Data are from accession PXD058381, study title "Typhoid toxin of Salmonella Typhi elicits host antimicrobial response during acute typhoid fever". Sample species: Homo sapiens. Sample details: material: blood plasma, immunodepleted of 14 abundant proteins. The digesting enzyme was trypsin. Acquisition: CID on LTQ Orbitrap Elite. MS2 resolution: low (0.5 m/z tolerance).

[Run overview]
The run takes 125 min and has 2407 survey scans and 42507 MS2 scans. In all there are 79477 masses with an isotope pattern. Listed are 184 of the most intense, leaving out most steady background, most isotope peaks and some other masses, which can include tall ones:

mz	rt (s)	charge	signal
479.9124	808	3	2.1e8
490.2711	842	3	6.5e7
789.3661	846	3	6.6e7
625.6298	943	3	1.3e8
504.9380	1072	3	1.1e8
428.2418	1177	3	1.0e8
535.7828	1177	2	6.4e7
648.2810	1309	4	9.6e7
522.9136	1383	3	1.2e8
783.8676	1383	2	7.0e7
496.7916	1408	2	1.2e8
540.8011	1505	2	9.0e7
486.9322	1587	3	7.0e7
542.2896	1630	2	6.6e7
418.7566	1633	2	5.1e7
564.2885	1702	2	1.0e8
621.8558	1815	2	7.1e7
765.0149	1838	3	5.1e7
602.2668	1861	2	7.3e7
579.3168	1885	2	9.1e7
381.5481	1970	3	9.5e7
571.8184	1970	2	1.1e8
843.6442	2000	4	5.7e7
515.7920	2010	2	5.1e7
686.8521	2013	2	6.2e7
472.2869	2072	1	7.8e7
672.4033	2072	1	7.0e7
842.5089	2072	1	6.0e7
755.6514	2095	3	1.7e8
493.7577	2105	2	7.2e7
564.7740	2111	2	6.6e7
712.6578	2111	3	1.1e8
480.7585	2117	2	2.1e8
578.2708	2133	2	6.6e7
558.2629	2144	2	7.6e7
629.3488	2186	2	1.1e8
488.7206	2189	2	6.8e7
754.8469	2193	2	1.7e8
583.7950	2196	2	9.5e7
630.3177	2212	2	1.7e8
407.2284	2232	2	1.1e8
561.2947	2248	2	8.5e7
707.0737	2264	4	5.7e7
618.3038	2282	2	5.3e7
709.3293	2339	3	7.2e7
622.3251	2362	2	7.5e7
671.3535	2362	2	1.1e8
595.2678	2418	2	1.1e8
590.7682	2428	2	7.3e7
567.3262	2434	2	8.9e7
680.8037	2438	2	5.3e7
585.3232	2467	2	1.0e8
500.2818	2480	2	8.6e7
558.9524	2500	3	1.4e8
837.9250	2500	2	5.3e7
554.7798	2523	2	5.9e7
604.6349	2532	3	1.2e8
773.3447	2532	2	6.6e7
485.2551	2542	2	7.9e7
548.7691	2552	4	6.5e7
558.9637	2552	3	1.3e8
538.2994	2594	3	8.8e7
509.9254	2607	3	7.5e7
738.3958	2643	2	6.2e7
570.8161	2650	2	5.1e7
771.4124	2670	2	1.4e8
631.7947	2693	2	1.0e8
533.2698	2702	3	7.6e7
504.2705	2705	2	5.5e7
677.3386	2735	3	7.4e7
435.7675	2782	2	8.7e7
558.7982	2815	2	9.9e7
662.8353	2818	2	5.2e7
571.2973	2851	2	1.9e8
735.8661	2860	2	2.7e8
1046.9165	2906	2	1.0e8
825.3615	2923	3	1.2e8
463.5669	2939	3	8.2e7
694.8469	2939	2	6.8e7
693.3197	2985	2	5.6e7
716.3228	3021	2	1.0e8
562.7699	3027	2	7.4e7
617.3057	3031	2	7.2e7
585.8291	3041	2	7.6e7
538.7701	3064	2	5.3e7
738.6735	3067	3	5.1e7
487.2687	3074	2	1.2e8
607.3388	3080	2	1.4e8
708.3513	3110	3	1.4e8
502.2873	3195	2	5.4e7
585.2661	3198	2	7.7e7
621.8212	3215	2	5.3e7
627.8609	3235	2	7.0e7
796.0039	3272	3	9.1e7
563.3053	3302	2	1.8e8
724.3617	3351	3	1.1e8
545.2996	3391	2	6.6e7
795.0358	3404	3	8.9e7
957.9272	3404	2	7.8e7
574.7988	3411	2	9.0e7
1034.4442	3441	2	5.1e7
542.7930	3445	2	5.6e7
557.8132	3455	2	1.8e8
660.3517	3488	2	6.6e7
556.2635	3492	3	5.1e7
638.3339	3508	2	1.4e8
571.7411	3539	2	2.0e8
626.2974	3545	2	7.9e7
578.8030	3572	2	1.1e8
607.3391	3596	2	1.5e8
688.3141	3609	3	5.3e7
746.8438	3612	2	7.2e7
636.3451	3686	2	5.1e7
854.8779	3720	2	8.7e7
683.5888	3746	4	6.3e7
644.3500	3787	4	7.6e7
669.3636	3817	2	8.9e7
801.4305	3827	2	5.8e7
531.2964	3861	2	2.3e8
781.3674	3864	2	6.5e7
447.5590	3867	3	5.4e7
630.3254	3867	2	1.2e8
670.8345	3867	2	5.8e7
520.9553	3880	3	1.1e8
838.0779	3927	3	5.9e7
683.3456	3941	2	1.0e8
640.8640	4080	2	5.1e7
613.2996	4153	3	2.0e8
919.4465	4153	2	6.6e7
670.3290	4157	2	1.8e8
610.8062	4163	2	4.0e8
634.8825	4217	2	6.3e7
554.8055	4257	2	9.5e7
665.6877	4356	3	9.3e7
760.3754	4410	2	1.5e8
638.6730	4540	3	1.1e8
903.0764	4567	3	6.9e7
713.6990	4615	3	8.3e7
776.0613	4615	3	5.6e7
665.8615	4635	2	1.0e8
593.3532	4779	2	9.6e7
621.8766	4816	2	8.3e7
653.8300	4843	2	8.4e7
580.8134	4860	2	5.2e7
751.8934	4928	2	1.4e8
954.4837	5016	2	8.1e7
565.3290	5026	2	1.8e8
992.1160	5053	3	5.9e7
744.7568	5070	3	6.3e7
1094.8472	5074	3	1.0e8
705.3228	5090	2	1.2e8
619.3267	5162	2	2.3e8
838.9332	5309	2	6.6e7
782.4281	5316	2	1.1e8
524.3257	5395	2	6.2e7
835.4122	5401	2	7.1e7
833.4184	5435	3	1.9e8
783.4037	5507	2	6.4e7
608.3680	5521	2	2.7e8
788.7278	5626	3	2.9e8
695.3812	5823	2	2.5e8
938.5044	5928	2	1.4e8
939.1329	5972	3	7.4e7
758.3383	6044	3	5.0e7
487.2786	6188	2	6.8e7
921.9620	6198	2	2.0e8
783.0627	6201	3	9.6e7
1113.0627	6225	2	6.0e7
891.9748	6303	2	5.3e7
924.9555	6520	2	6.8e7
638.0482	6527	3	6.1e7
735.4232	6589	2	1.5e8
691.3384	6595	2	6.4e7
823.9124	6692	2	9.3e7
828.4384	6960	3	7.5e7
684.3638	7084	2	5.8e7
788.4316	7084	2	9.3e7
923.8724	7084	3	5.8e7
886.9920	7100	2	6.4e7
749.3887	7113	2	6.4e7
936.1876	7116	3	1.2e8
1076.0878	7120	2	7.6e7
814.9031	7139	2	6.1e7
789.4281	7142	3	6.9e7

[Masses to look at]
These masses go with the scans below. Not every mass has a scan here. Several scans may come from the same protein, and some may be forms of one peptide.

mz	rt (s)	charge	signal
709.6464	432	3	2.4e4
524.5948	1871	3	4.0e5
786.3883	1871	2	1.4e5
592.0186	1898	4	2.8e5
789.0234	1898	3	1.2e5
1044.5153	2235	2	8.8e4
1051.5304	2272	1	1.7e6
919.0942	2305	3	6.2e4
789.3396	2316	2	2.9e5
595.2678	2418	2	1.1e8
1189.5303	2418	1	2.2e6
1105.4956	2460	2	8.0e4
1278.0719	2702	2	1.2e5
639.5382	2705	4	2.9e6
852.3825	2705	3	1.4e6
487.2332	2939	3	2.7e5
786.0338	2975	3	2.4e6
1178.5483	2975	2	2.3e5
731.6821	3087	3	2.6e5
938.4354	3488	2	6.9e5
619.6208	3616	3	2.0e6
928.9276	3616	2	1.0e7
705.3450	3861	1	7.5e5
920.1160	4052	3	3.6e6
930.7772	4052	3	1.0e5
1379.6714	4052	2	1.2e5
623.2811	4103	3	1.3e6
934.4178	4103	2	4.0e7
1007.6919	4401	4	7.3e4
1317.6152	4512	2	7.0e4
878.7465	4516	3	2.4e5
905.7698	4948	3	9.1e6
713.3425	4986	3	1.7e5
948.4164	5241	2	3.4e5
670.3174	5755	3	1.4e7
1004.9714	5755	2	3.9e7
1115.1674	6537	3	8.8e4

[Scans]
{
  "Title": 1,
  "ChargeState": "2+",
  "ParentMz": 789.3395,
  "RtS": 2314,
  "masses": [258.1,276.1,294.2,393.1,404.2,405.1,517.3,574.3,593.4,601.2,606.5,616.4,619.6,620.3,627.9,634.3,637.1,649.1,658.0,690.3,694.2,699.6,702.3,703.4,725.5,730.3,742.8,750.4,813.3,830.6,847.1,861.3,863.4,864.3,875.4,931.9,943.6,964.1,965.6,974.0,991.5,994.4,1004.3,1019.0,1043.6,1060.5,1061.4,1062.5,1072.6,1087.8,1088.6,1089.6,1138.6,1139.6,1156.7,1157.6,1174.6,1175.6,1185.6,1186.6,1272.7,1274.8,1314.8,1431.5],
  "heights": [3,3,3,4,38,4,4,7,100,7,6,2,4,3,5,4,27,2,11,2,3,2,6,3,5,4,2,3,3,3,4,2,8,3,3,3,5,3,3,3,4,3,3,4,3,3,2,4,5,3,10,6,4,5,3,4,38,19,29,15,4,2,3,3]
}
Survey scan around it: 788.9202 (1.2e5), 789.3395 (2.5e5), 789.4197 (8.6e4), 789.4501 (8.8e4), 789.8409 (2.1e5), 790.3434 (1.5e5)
Best hit: W(diox)SSPPQC(cam)EGLPC(cam)K (good, 85%); or other (speculative, 15%)
Source protein: Complement factor H (CFH, P08603)
Peak assignments:
y3: 404.2
y3+i: 405.1
y4: 517.3
y5: 574.3
y10²⁺: 593.4
y11²⁺: 637.1
y7: 863.4
y7+i: 864.3
b7: 875.4
y8: 991.5
b9-H2O: 1043.6
y9: 1088.6
y9+i: 1089.6
b10-H2O: 1156.7
b10-NH3: 1157.6
b10: 1174.6
b10+i: 1175.6
y10: 1185.6
y10+i: 1186.6
y11: 1272.7

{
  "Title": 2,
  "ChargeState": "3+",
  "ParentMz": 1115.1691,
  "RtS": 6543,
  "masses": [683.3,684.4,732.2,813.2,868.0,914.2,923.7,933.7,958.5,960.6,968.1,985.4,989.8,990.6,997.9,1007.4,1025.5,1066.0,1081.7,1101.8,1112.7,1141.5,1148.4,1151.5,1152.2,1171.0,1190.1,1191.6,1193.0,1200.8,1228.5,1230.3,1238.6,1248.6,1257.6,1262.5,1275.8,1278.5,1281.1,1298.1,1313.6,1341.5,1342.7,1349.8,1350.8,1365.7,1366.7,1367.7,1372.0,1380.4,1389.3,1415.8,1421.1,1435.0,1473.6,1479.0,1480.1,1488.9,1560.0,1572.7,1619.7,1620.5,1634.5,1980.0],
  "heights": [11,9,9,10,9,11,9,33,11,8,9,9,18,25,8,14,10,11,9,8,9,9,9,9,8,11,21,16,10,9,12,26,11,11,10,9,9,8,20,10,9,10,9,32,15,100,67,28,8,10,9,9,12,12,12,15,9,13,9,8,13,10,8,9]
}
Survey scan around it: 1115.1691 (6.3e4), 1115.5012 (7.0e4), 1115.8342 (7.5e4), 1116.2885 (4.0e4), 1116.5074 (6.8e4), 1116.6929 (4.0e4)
Best hit: KDDIMLDEGMLQSLM(ox)ELPDQYNYGM(ox)YAK (fair, 75%); or KDDIM(ox)LDEGMLQSLMELPDQYNYGM(ox)YAK (speculative, 10%); or KDDIMLDEGM(ox)LQSLMELPDQYNYGM(ox)YAK (speculative, 5%)
Positional isomers that this scan does not fully resolve.
Source protein: Complement component C8 alpha chain (C8A, P07357)
Peak assignments (best match):
y11²⁺: 683.3
b16²⁺: 933.7
b8: 960.6
y8-H2O: 1007.4
y8: 1025.5
b10: 1148.4
y11: 1365.7
y11+i: 1366.7
b23²⁺: 1380.4

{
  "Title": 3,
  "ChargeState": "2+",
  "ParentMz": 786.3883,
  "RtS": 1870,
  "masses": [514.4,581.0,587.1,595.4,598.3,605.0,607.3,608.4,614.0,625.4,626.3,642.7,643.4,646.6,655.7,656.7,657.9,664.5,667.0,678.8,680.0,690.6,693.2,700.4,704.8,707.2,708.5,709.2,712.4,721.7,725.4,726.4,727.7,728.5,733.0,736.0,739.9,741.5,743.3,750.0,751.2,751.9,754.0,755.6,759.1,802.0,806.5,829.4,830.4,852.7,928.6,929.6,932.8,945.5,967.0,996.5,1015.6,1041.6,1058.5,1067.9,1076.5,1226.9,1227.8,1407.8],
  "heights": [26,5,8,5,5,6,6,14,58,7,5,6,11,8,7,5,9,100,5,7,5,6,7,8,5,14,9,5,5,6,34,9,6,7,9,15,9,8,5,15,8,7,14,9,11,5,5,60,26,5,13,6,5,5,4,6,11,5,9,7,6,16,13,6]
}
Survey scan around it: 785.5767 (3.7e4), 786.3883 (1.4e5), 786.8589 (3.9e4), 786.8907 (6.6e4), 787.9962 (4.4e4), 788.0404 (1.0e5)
Best hit: EDTPNSVWEPAKAK (firm, 99%)
Source protein: Complement C1s subcomponent (C1S, P09871)
Peak assignments:
y5: 514.4
y11²⁺: 614.0
y6-H2O: 625.4
y6: 643.4
y12²⁺: 664.5
b7-H2O: 725.4
b7: 743.3
y7: 829.4
y7+i: 830.4
y8: 928.6
y9: 1015.6
b9-NH3: 1041.6
b9: 1058.5
y11: 1226.9
y11+i: 1227.8
b13-H2O: 1407.8

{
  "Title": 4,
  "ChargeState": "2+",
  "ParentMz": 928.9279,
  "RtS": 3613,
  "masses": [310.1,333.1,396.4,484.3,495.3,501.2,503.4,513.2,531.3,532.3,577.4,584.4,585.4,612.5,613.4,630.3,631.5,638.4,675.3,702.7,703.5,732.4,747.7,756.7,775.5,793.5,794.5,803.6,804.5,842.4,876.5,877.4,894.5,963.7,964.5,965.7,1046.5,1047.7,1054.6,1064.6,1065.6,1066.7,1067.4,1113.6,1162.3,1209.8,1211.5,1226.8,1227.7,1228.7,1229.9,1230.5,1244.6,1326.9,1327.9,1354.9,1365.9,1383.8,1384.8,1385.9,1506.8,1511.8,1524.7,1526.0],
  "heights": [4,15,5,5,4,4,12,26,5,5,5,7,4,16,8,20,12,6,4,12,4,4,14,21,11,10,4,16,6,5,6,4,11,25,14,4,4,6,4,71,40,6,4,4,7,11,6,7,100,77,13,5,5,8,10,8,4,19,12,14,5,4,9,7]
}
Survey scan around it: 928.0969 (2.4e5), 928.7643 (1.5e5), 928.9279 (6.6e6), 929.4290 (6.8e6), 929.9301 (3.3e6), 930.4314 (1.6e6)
Best hit: ESEQGVYTC(cam)TAQGIWK (firm, 99%)
Source protein: Complement C1r subcomponent (C1R, P00736)
Peak assignments:
y2: 333.1
y4: 503.4
b5-H2O: 513.2
b5: 531.3
b6-H2O: 612.5
b6: 630.3
y5: 631.5
y6: 702.7
y6+i: 703.5
y13-H2O²⁺: 747.7
y13²⁺: 756.7
b7-H2O: 775.5
b7: 793.5
b7+i: 794.5
y7: 803.6
y7+i: 804.5
b8-H2O: 876.5
b8: 894.5
y8: 963.7
y8+i: 964.5
b9: 1054.6
y9: 1064.6
y9+i: 1065.6
y10: 1227.7
y10+i: 1228.7
y11: 1326.9
y12-H2O: 1365.9
y12: 1383.8
y12+i: 1384.8
b14-H2O: 1506.8
y13: 1511.8
b14: 1524.7

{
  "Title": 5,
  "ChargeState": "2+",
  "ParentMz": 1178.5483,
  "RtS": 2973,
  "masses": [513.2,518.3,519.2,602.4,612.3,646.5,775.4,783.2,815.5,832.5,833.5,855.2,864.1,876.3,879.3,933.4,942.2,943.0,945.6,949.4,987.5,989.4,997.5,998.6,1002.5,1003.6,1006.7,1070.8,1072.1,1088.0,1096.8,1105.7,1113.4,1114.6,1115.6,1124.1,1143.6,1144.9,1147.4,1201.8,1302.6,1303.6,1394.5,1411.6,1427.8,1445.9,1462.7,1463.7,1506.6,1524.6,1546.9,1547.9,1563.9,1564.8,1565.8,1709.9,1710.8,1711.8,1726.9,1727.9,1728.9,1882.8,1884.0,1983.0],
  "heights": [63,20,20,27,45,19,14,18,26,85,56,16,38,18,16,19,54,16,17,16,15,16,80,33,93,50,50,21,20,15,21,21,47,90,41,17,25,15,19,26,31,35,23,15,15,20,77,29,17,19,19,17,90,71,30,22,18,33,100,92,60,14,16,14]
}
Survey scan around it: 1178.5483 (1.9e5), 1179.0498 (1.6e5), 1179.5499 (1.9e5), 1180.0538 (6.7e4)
Against scan 4, the neutral mass is about 499.24 Da heavier. Shared peaks include scan 4's b14. Moved by the same mass: that scan's y2 to 832.5 (y6 here), y4 to 1002.5 (y8 here), y6 to 1201.8 (y10 here), y7 to 1302.6 (y11 here), y8 to 1462.7 (y12 here).
Best hit: ESEQGVYTC(cam)TAQGIWKNEQK (firm, 99%)
Source protein: Complement C1r subcomponent (C1R, P00736)
Peak assignments:
b5-H2O: 513.2
y4: 518.3
a6: 602.4
b6-H2O: 612.3
y5: 646.5
b7-H2O: 775.4
y6-NH3: 815.5
y6: 832.5
y6+i: 833.5
y14²⁺: 864.1
b8-H2O: 876.3
y16²⁺: 942.2
y7: 945.6
y8: 1002.5
y8+i: 1003.6
y18²⁺: 1070.8
y10: 1201.8
y11: 1302.6
b13-NH3: 1394.5
b13: 1411.6
y12: 1462.7
y12+i: 1463.7
b14-H2O: 1506.6
b14: 1524.6
y13: 1563.9
y13+i: 1564.8
y14-NH3: 1709.9
y14: 1726.9
y14+i: 1727.9
y16: 1882.8

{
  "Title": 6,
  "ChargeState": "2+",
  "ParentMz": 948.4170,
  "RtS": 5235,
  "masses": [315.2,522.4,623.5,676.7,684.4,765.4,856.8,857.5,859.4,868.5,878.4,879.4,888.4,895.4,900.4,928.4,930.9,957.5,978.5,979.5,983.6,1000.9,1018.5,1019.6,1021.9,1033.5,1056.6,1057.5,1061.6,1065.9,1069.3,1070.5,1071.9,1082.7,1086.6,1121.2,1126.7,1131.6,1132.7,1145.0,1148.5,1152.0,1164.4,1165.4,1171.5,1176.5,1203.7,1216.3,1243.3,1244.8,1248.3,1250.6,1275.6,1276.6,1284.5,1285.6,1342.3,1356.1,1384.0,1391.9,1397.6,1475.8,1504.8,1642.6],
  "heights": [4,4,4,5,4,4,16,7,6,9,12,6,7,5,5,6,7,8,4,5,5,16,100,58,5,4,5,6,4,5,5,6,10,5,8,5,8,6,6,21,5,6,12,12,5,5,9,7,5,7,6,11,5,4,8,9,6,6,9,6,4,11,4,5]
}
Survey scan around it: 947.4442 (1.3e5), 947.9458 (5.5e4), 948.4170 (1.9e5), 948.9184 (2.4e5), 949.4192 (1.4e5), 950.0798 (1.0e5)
Best hit: (fo)-SC(cam)DNPYIPNGDYSPLR (speculative, 30%); or other (fair, 70%)
Source protein: Complement factor H (CFH, P08603), if the peptide is right
Peak assignments:
b6: 765.4
b7: 878.4
b7+i: 879.4
b8-H2O: 957.5
y9: 1018.5
y9+i: 1019.6
y10: 1131.6
y12: 1391.9

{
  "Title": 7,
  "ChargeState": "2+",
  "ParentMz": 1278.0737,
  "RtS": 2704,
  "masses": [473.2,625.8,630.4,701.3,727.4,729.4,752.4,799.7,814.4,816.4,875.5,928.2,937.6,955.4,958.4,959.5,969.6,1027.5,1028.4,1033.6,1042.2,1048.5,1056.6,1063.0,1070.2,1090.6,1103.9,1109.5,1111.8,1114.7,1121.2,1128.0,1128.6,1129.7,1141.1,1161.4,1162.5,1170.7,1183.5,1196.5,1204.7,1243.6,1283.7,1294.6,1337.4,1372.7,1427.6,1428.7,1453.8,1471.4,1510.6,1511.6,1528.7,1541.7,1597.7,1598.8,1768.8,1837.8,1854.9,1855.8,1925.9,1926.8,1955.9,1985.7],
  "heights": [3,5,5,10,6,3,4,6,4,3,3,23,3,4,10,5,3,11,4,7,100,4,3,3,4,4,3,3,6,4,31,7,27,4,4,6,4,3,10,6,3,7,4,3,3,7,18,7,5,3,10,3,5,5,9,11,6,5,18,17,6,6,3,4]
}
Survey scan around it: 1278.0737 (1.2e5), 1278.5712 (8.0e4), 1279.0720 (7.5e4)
Best hit: YHGDPMPC(cam)PKEDTPNSVWEPAK (firm, 99%)
Source protein: Complement C1s subcomponent (C1S, P09871)
Peak assignments:
b4: 473.2
y5: 630.4
b6: 701.3
y6: 729.4
y7: 816.4
y16²⁺: 928.2
b8: 958.4
b8+i: 959.5
y9: 1027.5
y9+i: 1028.4
y18²⁺: 1042.2
b19²⁺: 1121.2
y20²⁺: 1128.0
y10: 1128.6
y10+i: 1129.7
b10: 1183.5
y11: 1243.6
b11-H2O: 1294.6
y12: 1372.7
b12: 1427.6
b12+i: 1428.7
b13-H2O: 1510.6
b13: 1528.7
y14: 1597.7
y14+i: 1598.8
y16-NH3: 1837.8
y16: 1854.9
y16+i: 1855.8
b17: 1925.9
b17+i: 1926.8

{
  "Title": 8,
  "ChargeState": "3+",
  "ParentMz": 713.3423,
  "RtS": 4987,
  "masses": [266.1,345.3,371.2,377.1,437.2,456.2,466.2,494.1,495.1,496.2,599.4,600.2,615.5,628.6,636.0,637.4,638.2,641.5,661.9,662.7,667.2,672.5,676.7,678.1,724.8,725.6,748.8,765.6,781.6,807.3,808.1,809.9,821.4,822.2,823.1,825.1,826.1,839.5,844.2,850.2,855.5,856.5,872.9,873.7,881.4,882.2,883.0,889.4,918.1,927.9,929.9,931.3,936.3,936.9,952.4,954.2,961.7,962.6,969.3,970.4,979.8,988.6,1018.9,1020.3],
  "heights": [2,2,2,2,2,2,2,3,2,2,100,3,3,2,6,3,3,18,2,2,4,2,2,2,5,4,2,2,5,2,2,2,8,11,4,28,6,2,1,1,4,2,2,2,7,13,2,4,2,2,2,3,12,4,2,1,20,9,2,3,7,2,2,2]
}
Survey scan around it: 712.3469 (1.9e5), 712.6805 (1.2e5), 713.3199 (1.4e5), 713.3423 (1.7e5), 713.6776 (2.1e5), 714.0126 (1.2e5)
Best hit: TDC(cam)LSLPSFEN(deam)AIPMGEKK (good, 95%)
Source protein: Complement factor H (CFH, P08603)
Peak assignments:
y17³⁺: 641.5
y13²⁺: 724.8
y14²⁺: 781.6
y15²⁺: 825.1
y8-H2O: 855.5
y8-H2O+i: 856.5
y8: 873.7
y16²⁺: 881.4
y17²⁺: 961.7

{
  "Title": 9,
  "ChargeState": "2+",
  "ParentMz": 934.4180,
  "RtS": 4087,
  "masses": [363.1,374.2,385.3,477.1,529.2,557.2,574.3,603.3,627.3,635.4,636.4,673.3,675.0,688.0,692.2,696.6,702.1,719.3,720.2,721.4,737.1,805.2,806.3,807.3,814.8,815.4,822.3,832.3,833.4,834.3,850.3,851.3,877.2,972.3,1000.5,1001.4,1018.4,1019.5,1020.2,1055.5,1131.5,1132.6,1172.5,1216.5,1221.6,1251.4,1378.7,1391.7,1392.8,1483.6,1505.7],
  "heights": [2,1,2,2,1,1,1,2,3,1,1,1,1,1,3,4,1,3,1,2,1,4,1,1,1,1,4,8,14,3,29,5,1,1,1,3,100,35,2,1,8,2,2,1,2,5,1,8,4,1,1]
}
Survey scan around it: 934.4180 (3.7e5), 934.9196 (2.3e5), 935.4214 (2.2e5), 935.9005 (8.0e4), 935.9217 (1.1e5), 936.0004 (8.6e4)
Best hit: SC(cam)DNPYIPNGDYSPLR (firm, 99%)
Source protein: Complement factor H (CFH, P08603)
Peak assignments:
y3: 385.3
b4: 477.1
y12²⁺: 696.6
b6-H2O: 719.3
a7: 822.3
b7-H2O: 832.3
b7-NH3: 833.4
b7-NH3+i: 834.3
b7: 850.3
b7+i: 851.3
y9-NH3: 1001.4
y9: 1018.4
y9+i: 1019.5
y10: 1131.5
y10+i: 1132.6
y12: 1391.7
y12+i: 1392.8

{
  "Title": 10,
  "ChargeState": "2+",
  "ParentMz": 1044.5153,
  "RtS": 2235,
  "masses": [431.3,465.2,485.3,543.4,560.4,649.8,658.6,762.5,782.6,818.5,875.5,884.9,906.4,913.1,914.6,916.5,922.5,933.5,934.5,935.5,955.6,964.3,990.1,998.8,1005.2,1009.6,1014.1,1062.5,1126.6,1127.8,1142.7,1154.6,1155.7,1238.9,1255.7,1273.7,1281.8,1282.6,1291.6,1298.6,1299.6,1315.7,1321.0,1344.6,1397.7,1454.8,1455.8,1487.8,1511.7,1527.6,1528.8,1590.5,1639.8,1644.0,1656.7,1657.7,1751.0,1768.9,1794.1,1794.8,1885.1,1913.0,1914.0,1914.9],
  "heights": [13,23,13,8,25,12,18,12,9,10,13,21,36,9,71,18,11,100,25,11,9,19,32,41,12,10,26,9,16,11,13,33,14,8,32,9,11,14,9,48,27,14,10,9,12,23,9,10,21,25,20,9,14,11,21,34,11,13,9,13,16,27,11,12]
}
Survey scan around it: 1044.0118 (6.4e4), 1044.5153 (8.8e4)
Best hit: C(cam)VPVC(cam)GVPREPFEEKQR via the M+1 peak (firm, 99%)
Source protein: Complement C1s subcomponent (C1S, P09871)
Peak assignments:
y3: 431.3
y4-NH3: 543.4
y4: 560.4
y10²⁺: 658.6
y6-H2O: 818.5
y15²⁺: 914.6
y7-NH3: 916.5
y7: 933.5
y7+i: 934.5
y16²⁺: 964.3
y8: 1062.5
a10: 1126.6
b10: 1154.6
b10+i: 1155.7
y10-NH3: 1298.6
y10-NH3+i: 1299.6
y10: 1315.7
y11-NH3: 1397.7
y12-NH3: 1454.8
y12-NH3+i: 1455.8
b13: 1527.6
b14-NH3: 1639.8
b14: 1656.7
b16: 1913.0
b16+i: 1914.0

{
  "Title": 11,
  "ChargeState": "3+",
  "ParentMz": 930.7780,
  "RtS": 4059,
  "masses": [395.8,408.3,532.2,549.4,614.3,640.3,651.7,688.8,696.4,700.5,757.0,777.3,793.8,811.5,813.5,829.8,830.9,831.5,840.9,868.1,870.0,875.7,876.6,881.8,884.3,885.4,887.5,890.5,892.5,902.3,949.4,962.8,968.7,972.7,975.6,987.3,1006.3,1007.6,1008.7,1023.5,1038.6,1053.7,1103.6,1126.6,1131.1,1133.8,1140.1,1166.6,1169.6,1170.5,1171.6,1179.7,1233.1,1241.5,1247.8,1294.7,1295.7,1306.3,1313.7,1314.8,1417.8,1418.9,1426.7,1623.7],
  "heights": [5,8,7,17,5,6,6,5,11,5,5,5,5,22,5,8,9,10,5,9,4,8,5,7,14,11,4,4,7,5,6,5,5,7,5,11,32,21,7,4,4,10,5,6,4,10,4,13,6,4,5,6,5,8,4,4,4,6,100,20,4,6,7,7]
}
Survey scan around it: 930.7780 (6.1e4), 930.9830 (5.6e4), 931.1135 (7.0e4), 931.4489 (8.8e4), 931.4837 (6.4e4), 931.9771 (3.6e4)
Best hit: RNTEILTGSW(diox)SDQTYPEGTQAIYK (speculative, 35%); or other (fair, 65%)
Source protein: Complement factor H (CFH, P08603), if the peptide is right
Peak assignments:
b5: 614.3
b14²⁺: 811.5
b15-NH3²⁺ or b15-H2O²⁺: 884.3
y9: 1006.3
y10: 1169.6
y10+i: 1170.5
b23-H2O²⁺: 1313.7

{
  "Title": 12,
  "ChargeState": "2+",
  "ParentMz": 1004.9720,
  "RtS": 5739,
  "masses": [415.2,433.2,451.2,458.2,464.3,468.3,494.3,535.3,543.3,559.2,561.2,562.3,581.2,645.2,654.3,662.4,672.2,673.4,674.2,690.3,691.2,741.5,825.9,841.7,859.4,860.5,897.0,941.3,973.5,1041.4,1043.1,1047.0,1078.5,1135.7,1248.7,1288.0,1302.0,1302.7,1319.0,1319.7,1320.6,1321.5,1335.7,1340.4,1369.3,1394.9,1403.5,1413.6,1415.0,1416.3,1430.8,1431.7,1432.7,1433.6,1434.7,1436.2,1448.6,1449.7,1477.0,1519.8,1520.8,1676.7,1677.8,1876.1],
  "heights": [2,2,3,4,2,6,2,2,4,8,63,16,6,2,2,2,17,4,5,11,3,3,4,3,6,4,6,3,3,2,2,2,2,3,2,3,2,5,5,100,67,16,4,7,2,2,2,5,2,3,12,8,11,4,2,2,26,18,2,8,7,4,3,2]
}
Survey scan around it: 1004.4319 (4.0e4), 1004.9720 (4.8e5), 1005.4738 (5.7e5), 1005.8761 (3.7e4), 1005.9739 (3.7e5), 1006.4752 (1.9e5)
Best hit: TDC(cam)LSLPSFENAIPMGEK (firm, 99%)
Source protein: Complement factor H (CFH, P08603)
Peak assignments:
y4: 464.3
y5-H2O: 543.3
b5-H2O: 559.2
y5: 561.2
y5+i: 562.3
a6: 662.4
b6-H2O: 672.2
b6-H2O+i: 673.4
y6: 674.2
b6: 690.3
b6+i: 691.2
y8: 859.4
y16²⁺: 897.0
y10: 1135.7
y12-NH3: 1302.7
y12: 1319.7
y12+i: 1320.6
b12: 1335.7
b13-H2O: 1430.8
y13: 1432.7
y13+i: 1433.6
b13: 1448.6
b13+i: 1449.7
y14: 1519.8
y14+i: 1520.8
b15: 1676.7
b15+i: 1677.8

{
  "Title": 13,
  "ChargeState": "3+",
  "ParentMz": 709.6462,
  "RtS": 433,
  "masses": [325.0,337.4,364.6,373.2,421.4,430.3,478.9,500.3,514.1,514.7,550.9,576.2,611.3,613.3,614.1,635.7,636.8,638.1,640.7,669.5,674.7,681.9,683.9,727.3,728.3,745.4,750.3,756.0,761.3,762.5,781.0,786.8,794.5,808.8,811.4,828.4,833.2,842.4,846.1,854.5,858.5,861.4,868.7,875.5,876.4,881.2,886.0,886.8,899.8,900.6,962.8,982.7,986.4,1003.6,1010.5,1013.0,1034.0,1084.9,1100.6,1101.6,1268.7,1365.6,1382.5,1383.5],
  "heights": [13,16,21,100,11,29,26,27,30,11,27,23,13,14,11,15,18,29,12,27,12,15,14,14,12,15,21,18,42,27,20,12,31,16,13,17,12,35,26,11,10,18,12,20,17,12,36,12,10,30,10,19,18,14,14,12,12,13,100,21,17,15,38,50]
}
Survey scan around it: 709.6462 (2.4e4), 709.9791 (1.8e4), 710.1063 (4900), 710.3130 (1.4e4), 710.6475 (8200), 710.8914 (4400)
Best hit: (fo)-RREC(cam)DNPAPQNGGASC(cam)PGR (good, 85%); or other (speculative, 15%)
Source protein: Complement component C8 alpha chain (C8A, P07357)
Peak assignments:
b5²⁺: 373.2
b6²⁺: 430.3
b7²⁺: 478.9
b8²⁺: 514.1
y11²⁺: 550.9
y5: 576.2
b4-NH3: 613.3
b11²⁺: 683.9
b5-H2O: 727.3
b5: 745.4
y8: 761.3
y8+i: 762.5
b6-NH3: 842.4
y9: 875.5
b16²⁺: 899.8
y10: 1003.6
y11: 1100.6
y11+i: 1101.6
y13: 1268.7
y14: 1382.5

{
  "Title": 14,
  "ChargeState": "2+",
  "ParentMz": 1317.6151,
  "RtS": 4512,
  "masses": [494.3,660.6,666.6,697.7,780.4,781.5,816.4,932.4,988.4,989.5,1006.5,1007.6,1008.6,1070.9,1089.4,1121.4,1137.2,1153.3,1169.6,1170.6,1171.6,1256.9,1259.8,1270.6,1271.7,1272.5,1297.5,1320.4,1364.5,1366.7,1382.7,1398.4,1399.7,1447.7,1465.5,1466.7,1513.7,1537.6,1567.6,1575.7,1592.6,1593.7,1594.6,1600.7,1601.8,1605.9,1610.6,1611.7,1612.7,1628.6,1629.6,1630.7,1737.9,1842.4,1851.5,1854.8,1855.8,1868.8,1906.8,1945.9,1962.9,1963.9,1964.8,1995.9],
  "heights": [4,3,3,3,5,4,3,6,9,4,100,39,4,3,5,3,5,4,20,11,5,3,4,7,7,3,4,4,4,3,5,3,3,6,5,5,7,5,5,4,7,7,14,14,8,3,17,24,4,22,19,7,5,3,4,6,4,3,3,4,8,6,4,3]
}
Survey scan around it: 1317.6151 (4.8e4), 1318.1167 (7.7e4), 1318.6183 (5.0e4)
Best hit: NTEILTGSW(diox)SDQTYPEGTQAIYK (good, 90%)
Source protein: Complement factor H (CFH, P08603)
Peak assignments:
y4: 494.3
y7: 780.4
b8: 816.4
y9-H2O: 988.4
y9: 1006.5
y9+i: 1007.6
b10: 1121.4
y10: 1169.6
y10+i: 1170.6
y11: 1270.6
b12: 1364.5
b13-H2O: 1447.7
b13: 1465.5
b13+i: 1466.7
y13: 1513.7
y14: 1600.7
y14+i: 1601.8
b14-H2O: 1610.6
b14-NH3: 1611.7
b14-NH3+i: 1612.7
b14: 1628.6
b14+i: 1629.6
b16: 1854.8
b16+i: 1855.8
y17-NH3: 1945.9
y17: 1962.9
y17+i: 1963.9
b18-NH3: 1995.9

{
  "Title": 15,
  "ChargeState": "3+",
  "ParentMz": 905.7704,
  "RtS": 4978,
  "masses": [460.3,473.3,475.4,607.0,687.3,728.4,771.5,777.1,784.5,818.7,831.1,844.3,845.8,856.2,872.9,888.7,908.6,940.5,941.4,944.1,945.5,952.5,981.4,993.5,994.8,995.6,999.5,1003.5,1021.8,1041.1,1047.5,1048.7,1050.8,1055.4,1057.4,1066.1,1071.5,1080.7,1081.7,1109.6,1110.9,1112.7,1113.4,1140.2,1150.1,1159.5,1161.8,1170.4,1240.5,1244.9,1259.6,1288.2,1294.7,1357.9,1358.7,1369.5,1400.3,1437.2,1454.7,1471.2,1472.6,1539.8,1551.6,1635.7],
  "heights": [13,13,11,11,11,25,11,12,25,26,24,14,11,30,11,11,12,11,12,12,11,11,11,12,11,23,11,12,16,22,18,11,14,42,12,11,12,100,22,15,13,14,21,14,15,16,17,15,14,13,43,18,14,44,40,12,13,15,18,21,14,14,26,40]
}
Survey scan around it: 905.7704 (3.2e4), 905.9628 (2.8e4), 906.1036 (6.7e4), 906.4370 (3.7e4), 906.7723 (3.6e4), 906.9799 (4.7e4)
Best hit: no peptide assigned

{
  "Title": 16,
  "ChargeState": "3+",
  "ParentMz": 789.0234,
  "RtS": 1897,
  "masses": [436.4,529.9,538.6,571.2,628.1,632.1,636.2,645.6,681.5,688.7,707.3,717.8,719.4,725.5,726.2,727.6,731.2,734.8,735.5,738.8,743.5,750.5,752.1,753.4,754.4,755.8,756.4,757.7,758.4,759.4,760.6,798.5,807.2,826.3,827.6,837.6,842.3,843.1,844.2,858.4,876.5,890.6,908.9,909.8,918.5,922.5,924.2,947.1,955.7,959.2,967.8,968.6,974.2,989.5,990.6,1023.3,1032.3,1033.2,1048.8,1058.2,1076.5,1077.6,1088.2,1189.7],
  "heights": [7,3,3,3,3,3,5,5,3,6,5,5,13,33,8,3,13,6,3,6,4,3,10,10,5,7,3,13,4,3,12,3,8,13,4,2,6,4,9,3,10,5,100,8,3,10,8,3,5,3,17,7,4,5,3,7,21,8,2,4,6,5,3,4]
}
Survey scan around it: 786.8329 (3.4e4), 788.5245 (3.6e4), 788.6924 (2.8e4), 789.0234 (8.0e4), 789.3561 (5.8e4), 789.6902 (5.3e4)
Best hit: SSQESYAHGTKLSYTC(cam)EGGFR (firm, 99%)
Source protein: Complement factor H (CFH, P08603)
Peak assignments:
y4: 436.4
y6-H2O: 707.3
y6: 725.5
y19³⁺ or b20³⁺: 731.2
y14²⁺: 807.2
y7: 826.3
y16²⁺: 924.2
y17²⁺: 967.8
y8: 989.5
y8+i: 990.6
y18²⁺: 1032.3
y9: 1076.5
y9+i: 1077.6
y10: 1189.7

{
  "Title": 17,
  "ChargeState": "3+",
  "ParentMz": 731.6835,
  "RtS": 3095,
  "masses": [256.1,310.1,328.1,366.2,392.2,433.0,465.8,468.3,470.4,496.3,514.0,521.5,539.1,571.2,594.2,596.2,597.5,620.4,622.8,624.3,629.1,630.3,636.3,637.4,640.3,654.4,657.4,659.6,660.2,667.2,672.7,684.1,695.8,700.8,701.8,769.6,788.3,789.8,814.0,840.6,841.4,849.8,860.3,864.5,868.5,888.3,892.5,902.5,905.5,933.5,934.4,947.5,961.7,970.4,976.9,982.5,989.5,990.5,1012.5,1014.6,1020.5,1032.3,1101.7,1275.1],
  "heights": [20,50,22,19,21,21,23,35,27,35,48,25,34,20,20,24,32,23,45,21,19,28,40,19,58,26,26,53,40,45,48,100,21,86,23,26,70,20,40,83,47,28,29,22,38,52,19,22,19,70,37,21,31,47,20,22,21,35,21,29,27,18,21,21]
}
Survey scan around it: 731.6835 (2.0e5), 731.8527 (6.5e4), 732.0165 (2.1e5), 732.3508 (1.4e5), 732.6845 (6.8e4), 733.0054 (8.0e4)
Best hit: (fo)-NGQWSEPPKC(cam)LHPC(cam)VISR (tentative, 40%); or other (tentative, 60%)
Source protein: Complement factor H (CFH, P08603) (or a close relative), if the peptide is right
Peak assignments:
b3-H2O: 310.1
b3: 328.1
b4: 514.0
y9²⁺: 571.2
y15³⁺: 622.8
b11-H2O²⁺: 654.4
y11²⁺: 684.1
y14²⁺: 840.6
b14²⁺: 860.3
y7: 868.5
y15²⁺: 933.5

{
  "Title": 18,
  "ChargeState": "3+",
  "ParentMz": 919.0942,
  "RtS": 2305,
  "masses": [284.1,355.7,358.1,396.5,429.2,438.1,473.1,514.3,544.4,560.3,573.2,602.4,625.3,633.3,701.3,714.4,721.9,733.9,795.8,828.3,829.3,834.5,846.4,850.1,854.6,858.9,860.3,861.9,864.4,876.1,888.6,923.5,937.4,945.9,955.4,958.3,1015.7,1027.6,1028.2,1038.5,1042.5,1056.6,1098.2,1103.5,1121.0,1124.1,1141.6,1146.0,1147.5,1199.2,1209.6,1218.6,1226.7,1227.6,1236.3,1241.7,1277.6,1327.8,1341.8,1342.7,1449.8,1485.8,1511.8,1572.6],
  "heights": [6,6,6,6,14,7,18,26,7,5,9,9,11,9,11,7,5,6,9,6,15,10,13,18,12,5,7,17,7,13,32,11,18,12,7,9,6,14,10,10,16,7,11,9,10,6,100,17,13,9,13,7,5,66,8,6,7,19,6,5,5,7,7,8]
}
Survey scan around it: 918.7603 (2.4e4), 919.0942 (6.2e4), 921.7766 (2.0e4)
Best hit: YHGDPMPC(cam)PKEDTPNSVWEPAKAK via the M+1 peak (firm, 99%)
Source protein: Complement C1s subcomponent (C1S, P09871)
Peak assignments:
b3: 358.1
b4: 473.1
y5: 514.3
y6-H2O: 625.3
b6: 701.3
b12²⁺: 714.4
y13²⁺: 721.9
y7: 829.3
b22³⁺: 846.4
b8: 958.3
y9: 1015.7
y18²⁺: 1027.6
b18²⁺: 1056.6
b19²⁺: 1121.0
y20²⁺: 1141.6
y21²⁺: 1199.2
y11-NH3: 1209.6
y22-H2O²⁺: 1218.6
y11: 1226.7
y22²⁺: 1227.6
y12: 1327.8

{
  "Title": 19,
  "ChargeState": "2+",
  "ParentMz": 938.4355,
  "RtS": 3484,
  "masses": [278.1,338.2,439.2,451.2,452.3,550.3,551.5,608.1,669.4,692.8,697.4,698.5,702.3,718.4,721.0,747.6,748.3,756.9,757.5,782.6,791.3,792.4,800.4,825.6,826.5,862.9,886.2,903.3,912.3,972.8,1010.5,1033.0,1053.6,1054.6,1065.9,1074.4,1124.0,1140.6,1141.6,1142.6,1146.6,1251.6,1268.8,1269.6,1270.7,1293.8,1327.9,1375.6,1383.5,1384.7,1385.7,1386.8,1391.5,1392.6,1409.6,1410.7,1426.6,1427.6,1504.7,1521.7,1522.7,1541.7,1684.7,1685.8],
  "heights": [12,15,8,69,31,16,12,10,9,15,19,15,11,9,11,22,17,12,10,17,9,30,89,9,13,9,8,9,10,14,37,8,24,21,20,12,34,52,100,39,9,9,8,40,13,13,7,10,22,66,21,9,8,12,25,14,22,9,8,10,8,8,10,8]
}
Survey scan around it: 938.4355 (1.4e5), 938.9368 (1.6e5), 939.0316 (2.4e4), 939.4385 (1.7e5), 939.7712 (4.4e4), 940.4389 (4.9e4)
Best hit: YNSQN(deam)QSNNQFVLYR (speculative, 30%); or YNSQNQSNN(deam)QFVLYR (speculative, 20%); or YNSQNQSNNQ(deam)FVLYR (speculative, 20%); or YNSQNQSN(deam)NQFVLYR (speculative, 15%); or other (speculative, 15%)
Positional isomers that this scan does not fully resolve.
Source protein: Kininogen-1 (KNG1, P01042), if the peptide is right
Peak assignments (best match):
b2: 278.1
y2: 338.2
y3: 451.2
y4: 550.3
b5: 608.1
y11²⁺: 692.8
y5: 697.4
b6-H2O: 718.4
y6: 825.6
y8: 1053.6
y8+i: 1054.6
y9: 1140.6
y10-NH3: 1251.6
y10: 1268.8
y11: 1383.5
b14-NH3: 1684.7
b14-NH3+i: 1685.8

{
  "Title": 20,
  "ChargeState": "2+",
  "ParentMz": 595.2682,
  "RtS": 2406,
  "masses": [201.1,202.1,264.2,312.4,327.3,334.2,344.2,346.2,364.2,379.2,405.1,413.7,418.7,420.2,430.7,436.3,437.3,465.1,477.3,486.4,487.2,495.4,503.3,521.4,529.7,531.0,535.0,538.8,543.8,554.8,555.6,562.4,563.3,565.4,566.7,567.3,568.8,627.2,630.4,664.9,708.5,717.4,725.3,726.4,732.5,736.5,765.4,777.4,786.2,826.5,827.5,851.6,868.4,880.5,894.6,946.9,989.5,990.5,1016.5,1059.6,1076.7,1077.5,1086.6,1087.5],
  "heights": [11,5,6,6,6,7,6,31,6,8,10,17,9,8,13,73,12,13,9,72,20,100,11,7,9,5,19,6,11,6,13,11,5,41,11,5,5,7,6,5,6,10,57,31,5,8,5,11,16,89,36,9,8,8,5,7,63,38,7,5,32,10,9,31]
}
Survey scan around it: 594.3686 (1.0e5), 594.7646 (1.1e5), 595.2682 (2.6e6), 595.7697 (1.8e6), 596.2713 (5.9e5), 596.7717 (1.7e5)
Compared with scan 16, this peptide measures about 1175.53 Da lighter. Recurring here: that scan's y4, y6, y7, y8 and y9.
Best hit: LSYTC(cam)EGGFR (firm, 99%)
Source protein: Complement factor H (CFH, P08603)
Peak assignments:
b2: 201.1
b3-H2O: 346.2
b3: 364.2
y3: 379.2
y7²⁺: 413.7
y4: 436.3
b4: 465.1
y8²⁺: 495.4
y9²⁺: 538.8
y5: 565.4
y6-NH3: 708.5
y6: 725.3
y6+i: 726.4
b6-H2O: 736.5
y7: 826.5
y7+i: 827.5
b8: 868.4
y8: 989.5
y8+i: 990.5
y9-NH3: 1059.6
y9: 1076.7

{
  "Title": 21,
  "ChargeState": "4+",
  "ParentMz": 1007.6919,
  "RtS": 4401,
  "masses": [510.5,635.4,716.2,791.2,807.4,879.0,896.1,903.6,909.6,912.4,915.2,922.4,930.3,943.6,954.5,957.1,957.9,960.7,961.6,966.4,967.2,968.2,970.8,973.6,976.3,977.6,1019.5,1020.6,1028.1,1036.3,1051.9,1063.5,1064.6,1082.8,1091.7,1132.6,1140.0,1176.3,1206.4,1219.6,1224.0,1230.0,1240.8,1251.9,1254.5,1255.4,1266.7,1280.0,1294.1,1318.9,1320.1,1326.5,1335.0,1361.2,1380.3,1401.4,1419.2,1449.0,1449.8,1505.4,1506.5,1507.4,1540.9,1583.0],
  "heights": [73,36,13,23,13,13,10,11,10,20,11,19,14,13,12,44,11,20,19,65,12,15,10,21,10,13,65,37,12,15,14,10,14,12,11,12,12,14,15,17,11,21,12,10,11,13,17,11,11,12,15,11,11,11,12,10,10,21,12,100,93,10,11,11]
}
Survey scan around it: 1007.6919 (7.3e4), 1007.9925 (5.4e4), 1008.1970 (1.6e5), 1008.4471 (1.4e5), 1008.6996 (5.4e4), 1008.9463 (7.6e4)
Best hit: GDAVC(cam)TESGWRPLPSC(cam)EEKSC(cam)DNPYIPN(deam)GDYSPLR (good, 85%); or other (speculative, 15%)
Source protein: Complement factor H (CFH, P08603)
Peak assignments:
y9²⁺: 510.5
y5: 635.4
y7: 807.4
y8: 922.4
b25³⁺: 966.4
y9: 1019.5
y9+i: 1020.6
b10 or y18²⁺: 1063.5
y10: 1132.6
b11: 1219.6
b23²⁺: 1318.9
b25²⁺: 1449.0
b26²⁺: 1505.4

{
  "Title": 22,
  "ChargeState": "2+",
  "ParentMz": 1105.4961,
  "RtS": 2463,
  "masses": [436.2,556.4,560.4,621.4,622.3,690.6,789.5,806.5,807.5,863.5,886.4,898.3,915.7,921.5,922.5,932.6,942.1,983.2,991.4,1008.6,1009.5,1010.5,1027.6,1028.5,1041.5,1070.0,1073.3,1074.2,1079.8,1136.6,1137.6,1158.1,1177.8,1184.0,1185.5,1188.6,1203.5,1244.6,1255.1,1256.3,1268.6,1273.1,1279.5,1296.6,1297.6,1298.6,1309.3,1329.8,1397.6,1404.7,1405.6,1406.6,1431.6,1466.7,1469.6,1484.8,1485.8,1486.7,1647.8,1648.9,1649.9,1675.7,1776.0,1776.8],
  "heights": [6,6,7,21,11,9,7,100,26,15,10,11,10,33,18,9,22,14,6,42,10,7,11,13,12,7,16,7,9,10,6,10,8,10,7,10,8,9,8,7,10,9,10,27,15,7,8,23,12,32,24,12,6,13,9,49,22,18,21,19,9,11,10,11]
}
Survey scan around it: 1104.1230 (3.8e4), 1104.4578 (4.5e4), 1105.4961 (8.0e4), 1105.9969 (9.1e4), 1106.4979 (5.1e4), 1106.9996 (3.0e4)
Best hit: VGATSFYSTC(cam)QSN(deam)GKWSNSK (good, 95%)
Source protein: Complement C1s subcomponent (C1S, P09871)
Peak assignments:
y5: 621.4
y5+i: 622.3
y7-NH3: 789.5
y7: 806.5
y7+i: 807.5
y8: 921.5
y8+i: 922.5
y9-NH3: 991.4
y9: 1008.6
y9+i: 1009.5
y18²⁺: 1027.6
y10: 1136.6
y10+i: 1137.6
b11-NH3: 1185.5
y11: 1296.6
y11+i: 1297.6
y12: 1397.6
b13: 1404.7
b13+i: 1405.6
y13-H2O: 1466.7
y13: 1484.8
y13+i: 1485.8
y14: 1647.8
y14+i: 1648.9
b16: 1776.0

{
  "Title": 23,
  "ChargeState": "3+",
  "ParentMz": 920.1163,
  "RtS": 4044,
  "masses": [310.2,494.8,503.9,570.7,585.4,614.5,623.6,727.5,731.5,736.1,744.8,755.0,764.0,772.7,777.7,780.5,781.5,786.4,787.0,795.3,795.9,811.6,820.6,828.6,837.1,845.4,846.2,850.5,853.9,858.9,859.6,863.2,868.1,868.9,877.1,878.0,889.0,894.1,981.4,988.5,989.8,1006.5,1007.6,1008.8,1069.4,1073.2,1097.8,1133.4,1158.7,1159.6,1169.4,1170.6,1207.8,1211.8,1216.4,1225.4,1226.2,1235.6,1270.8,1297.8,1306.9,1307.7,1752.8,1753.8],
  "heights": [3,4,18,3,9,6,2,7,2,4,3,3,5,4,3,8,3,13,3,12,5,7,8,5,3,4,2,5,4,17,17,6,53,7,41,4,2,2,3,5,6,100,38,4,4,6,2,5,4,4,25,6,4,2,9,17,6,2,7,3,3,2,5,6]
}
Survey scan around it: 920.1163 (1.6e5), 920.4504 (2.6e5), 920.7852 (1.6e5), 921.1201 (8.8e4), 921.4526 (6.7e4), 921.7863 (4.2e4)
Relative to scan 14, the neutral mass is about 124.11 Da heavier. Recurring here: that scan's y7, y9, y10 and y11. Moved by the same mass: scan 14's b14 to 1752.8 (b15 here).
Best hit: RNTEILTGSWSDQTYPEGTQAIYK (firm, 99%)
Source protein: Complement factor H (CFH, P08603)
Peak assignments:
y2: 310.2
y9²⁺: 503.9
y10²⁺: 585.4
b6: 727.5
b13²⁺: 744.8
y7: 780.5
y7+i: 781.5
b14-H2O²⁺: 786.4
b14²⁺: 795.3
b7: 828.6
b15-H2O²⁺: 868.1
b15²⁺: 877.1
y15²⁺: 894.1
y9-H2O: 988.5
y9: 1006.5
y9+i: 1007.6
y19²⁺: 1073.2
b10: 1158.7
b21-H2O²⁺: 1159.6
y10: 1169.4
y10+i: 1170.6
b22-H2O²⁺ or b22-NH3²⁺: 1216.4
b22²⁺: 1225.4
y22-H2O²⁺: 1235.6
y11: 1270.8
b15: 1752.8
b15+i: 1753.8

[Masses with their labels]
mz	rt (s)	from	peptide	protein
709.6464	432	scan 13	(fo)-RREC(cam)DNPAPQNGGASC(cam)PGR	C8A
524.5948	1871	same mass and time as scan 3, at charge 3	EDTPNSVWEPAKAK	C1S
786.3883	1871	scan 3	EDTPNSVWEPAKAK	C1S
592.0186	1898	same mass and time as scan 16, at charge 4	SSQESYAHGTKLSYTC(cam)EGGFR	CFH
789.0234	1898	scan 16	SSQESYAHGTKLSYTC(cam)EGGFR	CFH
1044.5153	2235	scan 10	C(cam)VPVC(cam)GVPREPFEEKQR via the M+1 peak	C1S
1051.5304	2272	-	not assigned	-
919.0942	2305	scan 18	YHGDPMPC(cam)PKEDTPNSVWEPAKAK via the M+1 peak	C1S
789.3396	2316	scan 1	W(diox)SSPPQC(cam)EGLPC(cam)K	CFH
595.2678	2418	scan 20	LSYTC(cam)EGGFR	CFH
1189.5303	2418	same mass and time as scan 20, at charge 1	LSYTC(cam)EGGFR	CFH
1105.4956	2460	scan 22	VGATSFYSTC(cam)QSN(deam)GKWSNSK	C1S
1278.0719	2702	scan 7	YHGDPMPC(cam)PKEDTPNSVWEPAK	C1S
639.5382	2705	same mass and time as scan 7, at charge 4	YHGDPMPC(cam)PKEDTPNSVWEPAK	C1S
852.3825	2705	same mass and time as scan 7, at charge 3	YHGDPMPC(cam)PKEDTPNSVWEPAK	C1S
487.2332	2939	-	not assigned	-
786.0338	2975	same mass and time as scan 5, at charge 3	ESEQGVYTC(cam)TAQGIWKNEQK	C1R
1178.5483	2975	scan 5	ESEQGVYTC(cam)TAQGIWKNEQK	C1R
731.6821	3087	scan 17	(fo)-NGQWSEPPKC(cam)LHPC(cam)VISR (only a guess)	CFH (or a close relative), if the peptide is right
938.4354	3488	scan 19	YNSQN(deam)QSNNQFVLYR (only a guess)	KNG1, if the peptide is right
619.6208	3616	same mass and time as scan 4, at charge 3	ESEQGVYTC(cam)TAQGIWK	C1R
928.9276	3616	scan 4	ESEQGVYTC(cam)TAQGIWK	C1R
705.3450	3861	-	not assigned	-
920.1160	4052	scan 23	RNTEILTGSWSDQTYPEGTQAIYK	CFH
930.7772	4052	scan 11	RNTEILTGSW(diox)SDQTYPEGTQAIYK (only a guess)	CFH, if the peptide is right
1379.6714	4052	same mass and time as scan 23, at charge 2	RNTEILTGSWSDQTYPEGTQAIYK	CFH
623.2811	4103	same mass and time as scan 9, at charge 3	SC(cam)DNPYIPNGDYSPLR	CFH
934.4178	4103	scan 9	SC(cam)DNPYIPNGDYSPLR	CFH
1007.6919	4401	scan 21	GDAVC(cam)TESGWRPLPSC(cam)EEKSC(cam)DNPYIPN(deam)GDYSPLR	CFH
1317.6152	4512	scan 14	NTEILTGSW(diox)SDQTYPEGTQAIYK	CFH
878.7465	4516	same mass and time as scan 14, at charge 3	NTEILTGSW(diox)SDQTYPEGTQAIYK	CFH
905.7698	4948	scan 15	not assigned	-
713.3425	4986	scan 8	TDC(cam)LSLPSFEN(deam)AIPMGEKK	CFH
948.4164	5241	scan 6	(fo)-SC(cam)DNPYIPNGDYSPLR (only a guess)	CFH, if the peptide is right
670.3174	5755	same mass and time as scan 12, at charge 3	TDC(cam)LSLPSFENAIPMGEK	CFH
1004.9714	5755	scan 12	TDC(cam)LSLPSFENAIPMGEK	CFH
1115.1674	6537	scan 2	KDDIMLDEGMLQSLM(ox)ELPDQYNYGM(ox)YAK (site uncertain)	C8A

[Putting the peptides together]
- Scans 1, 8, 9, 12, 14, 16, 20, 21 and 23: 9 peptides of Complement factor H (CFH, P08603). These scans cover residues 28-51, 247-281, 886-906, 920-932 and 987-1005 of its 1231 residues. Scans 6, 11 and 17 may belong here too.
- Scans 2 and 13: 2 peptides of Complement component C8 alpha chain (C8A, P07357). These scans cover residues 305-332 and 559-577 of its 584 residues.
- Scans 3, 7, 10, 18 and 22: 5 peptides of Complement C1s subcomponent (C1S, P09871). These scans cover residues 287-310, 332-351 and 421-437 of its 688 residues.
- Scans 4 and 5: 2 peptides of Complement C1r subcomponent (C1R, P00736). These scans cover residues 421-440 of its 705 residues.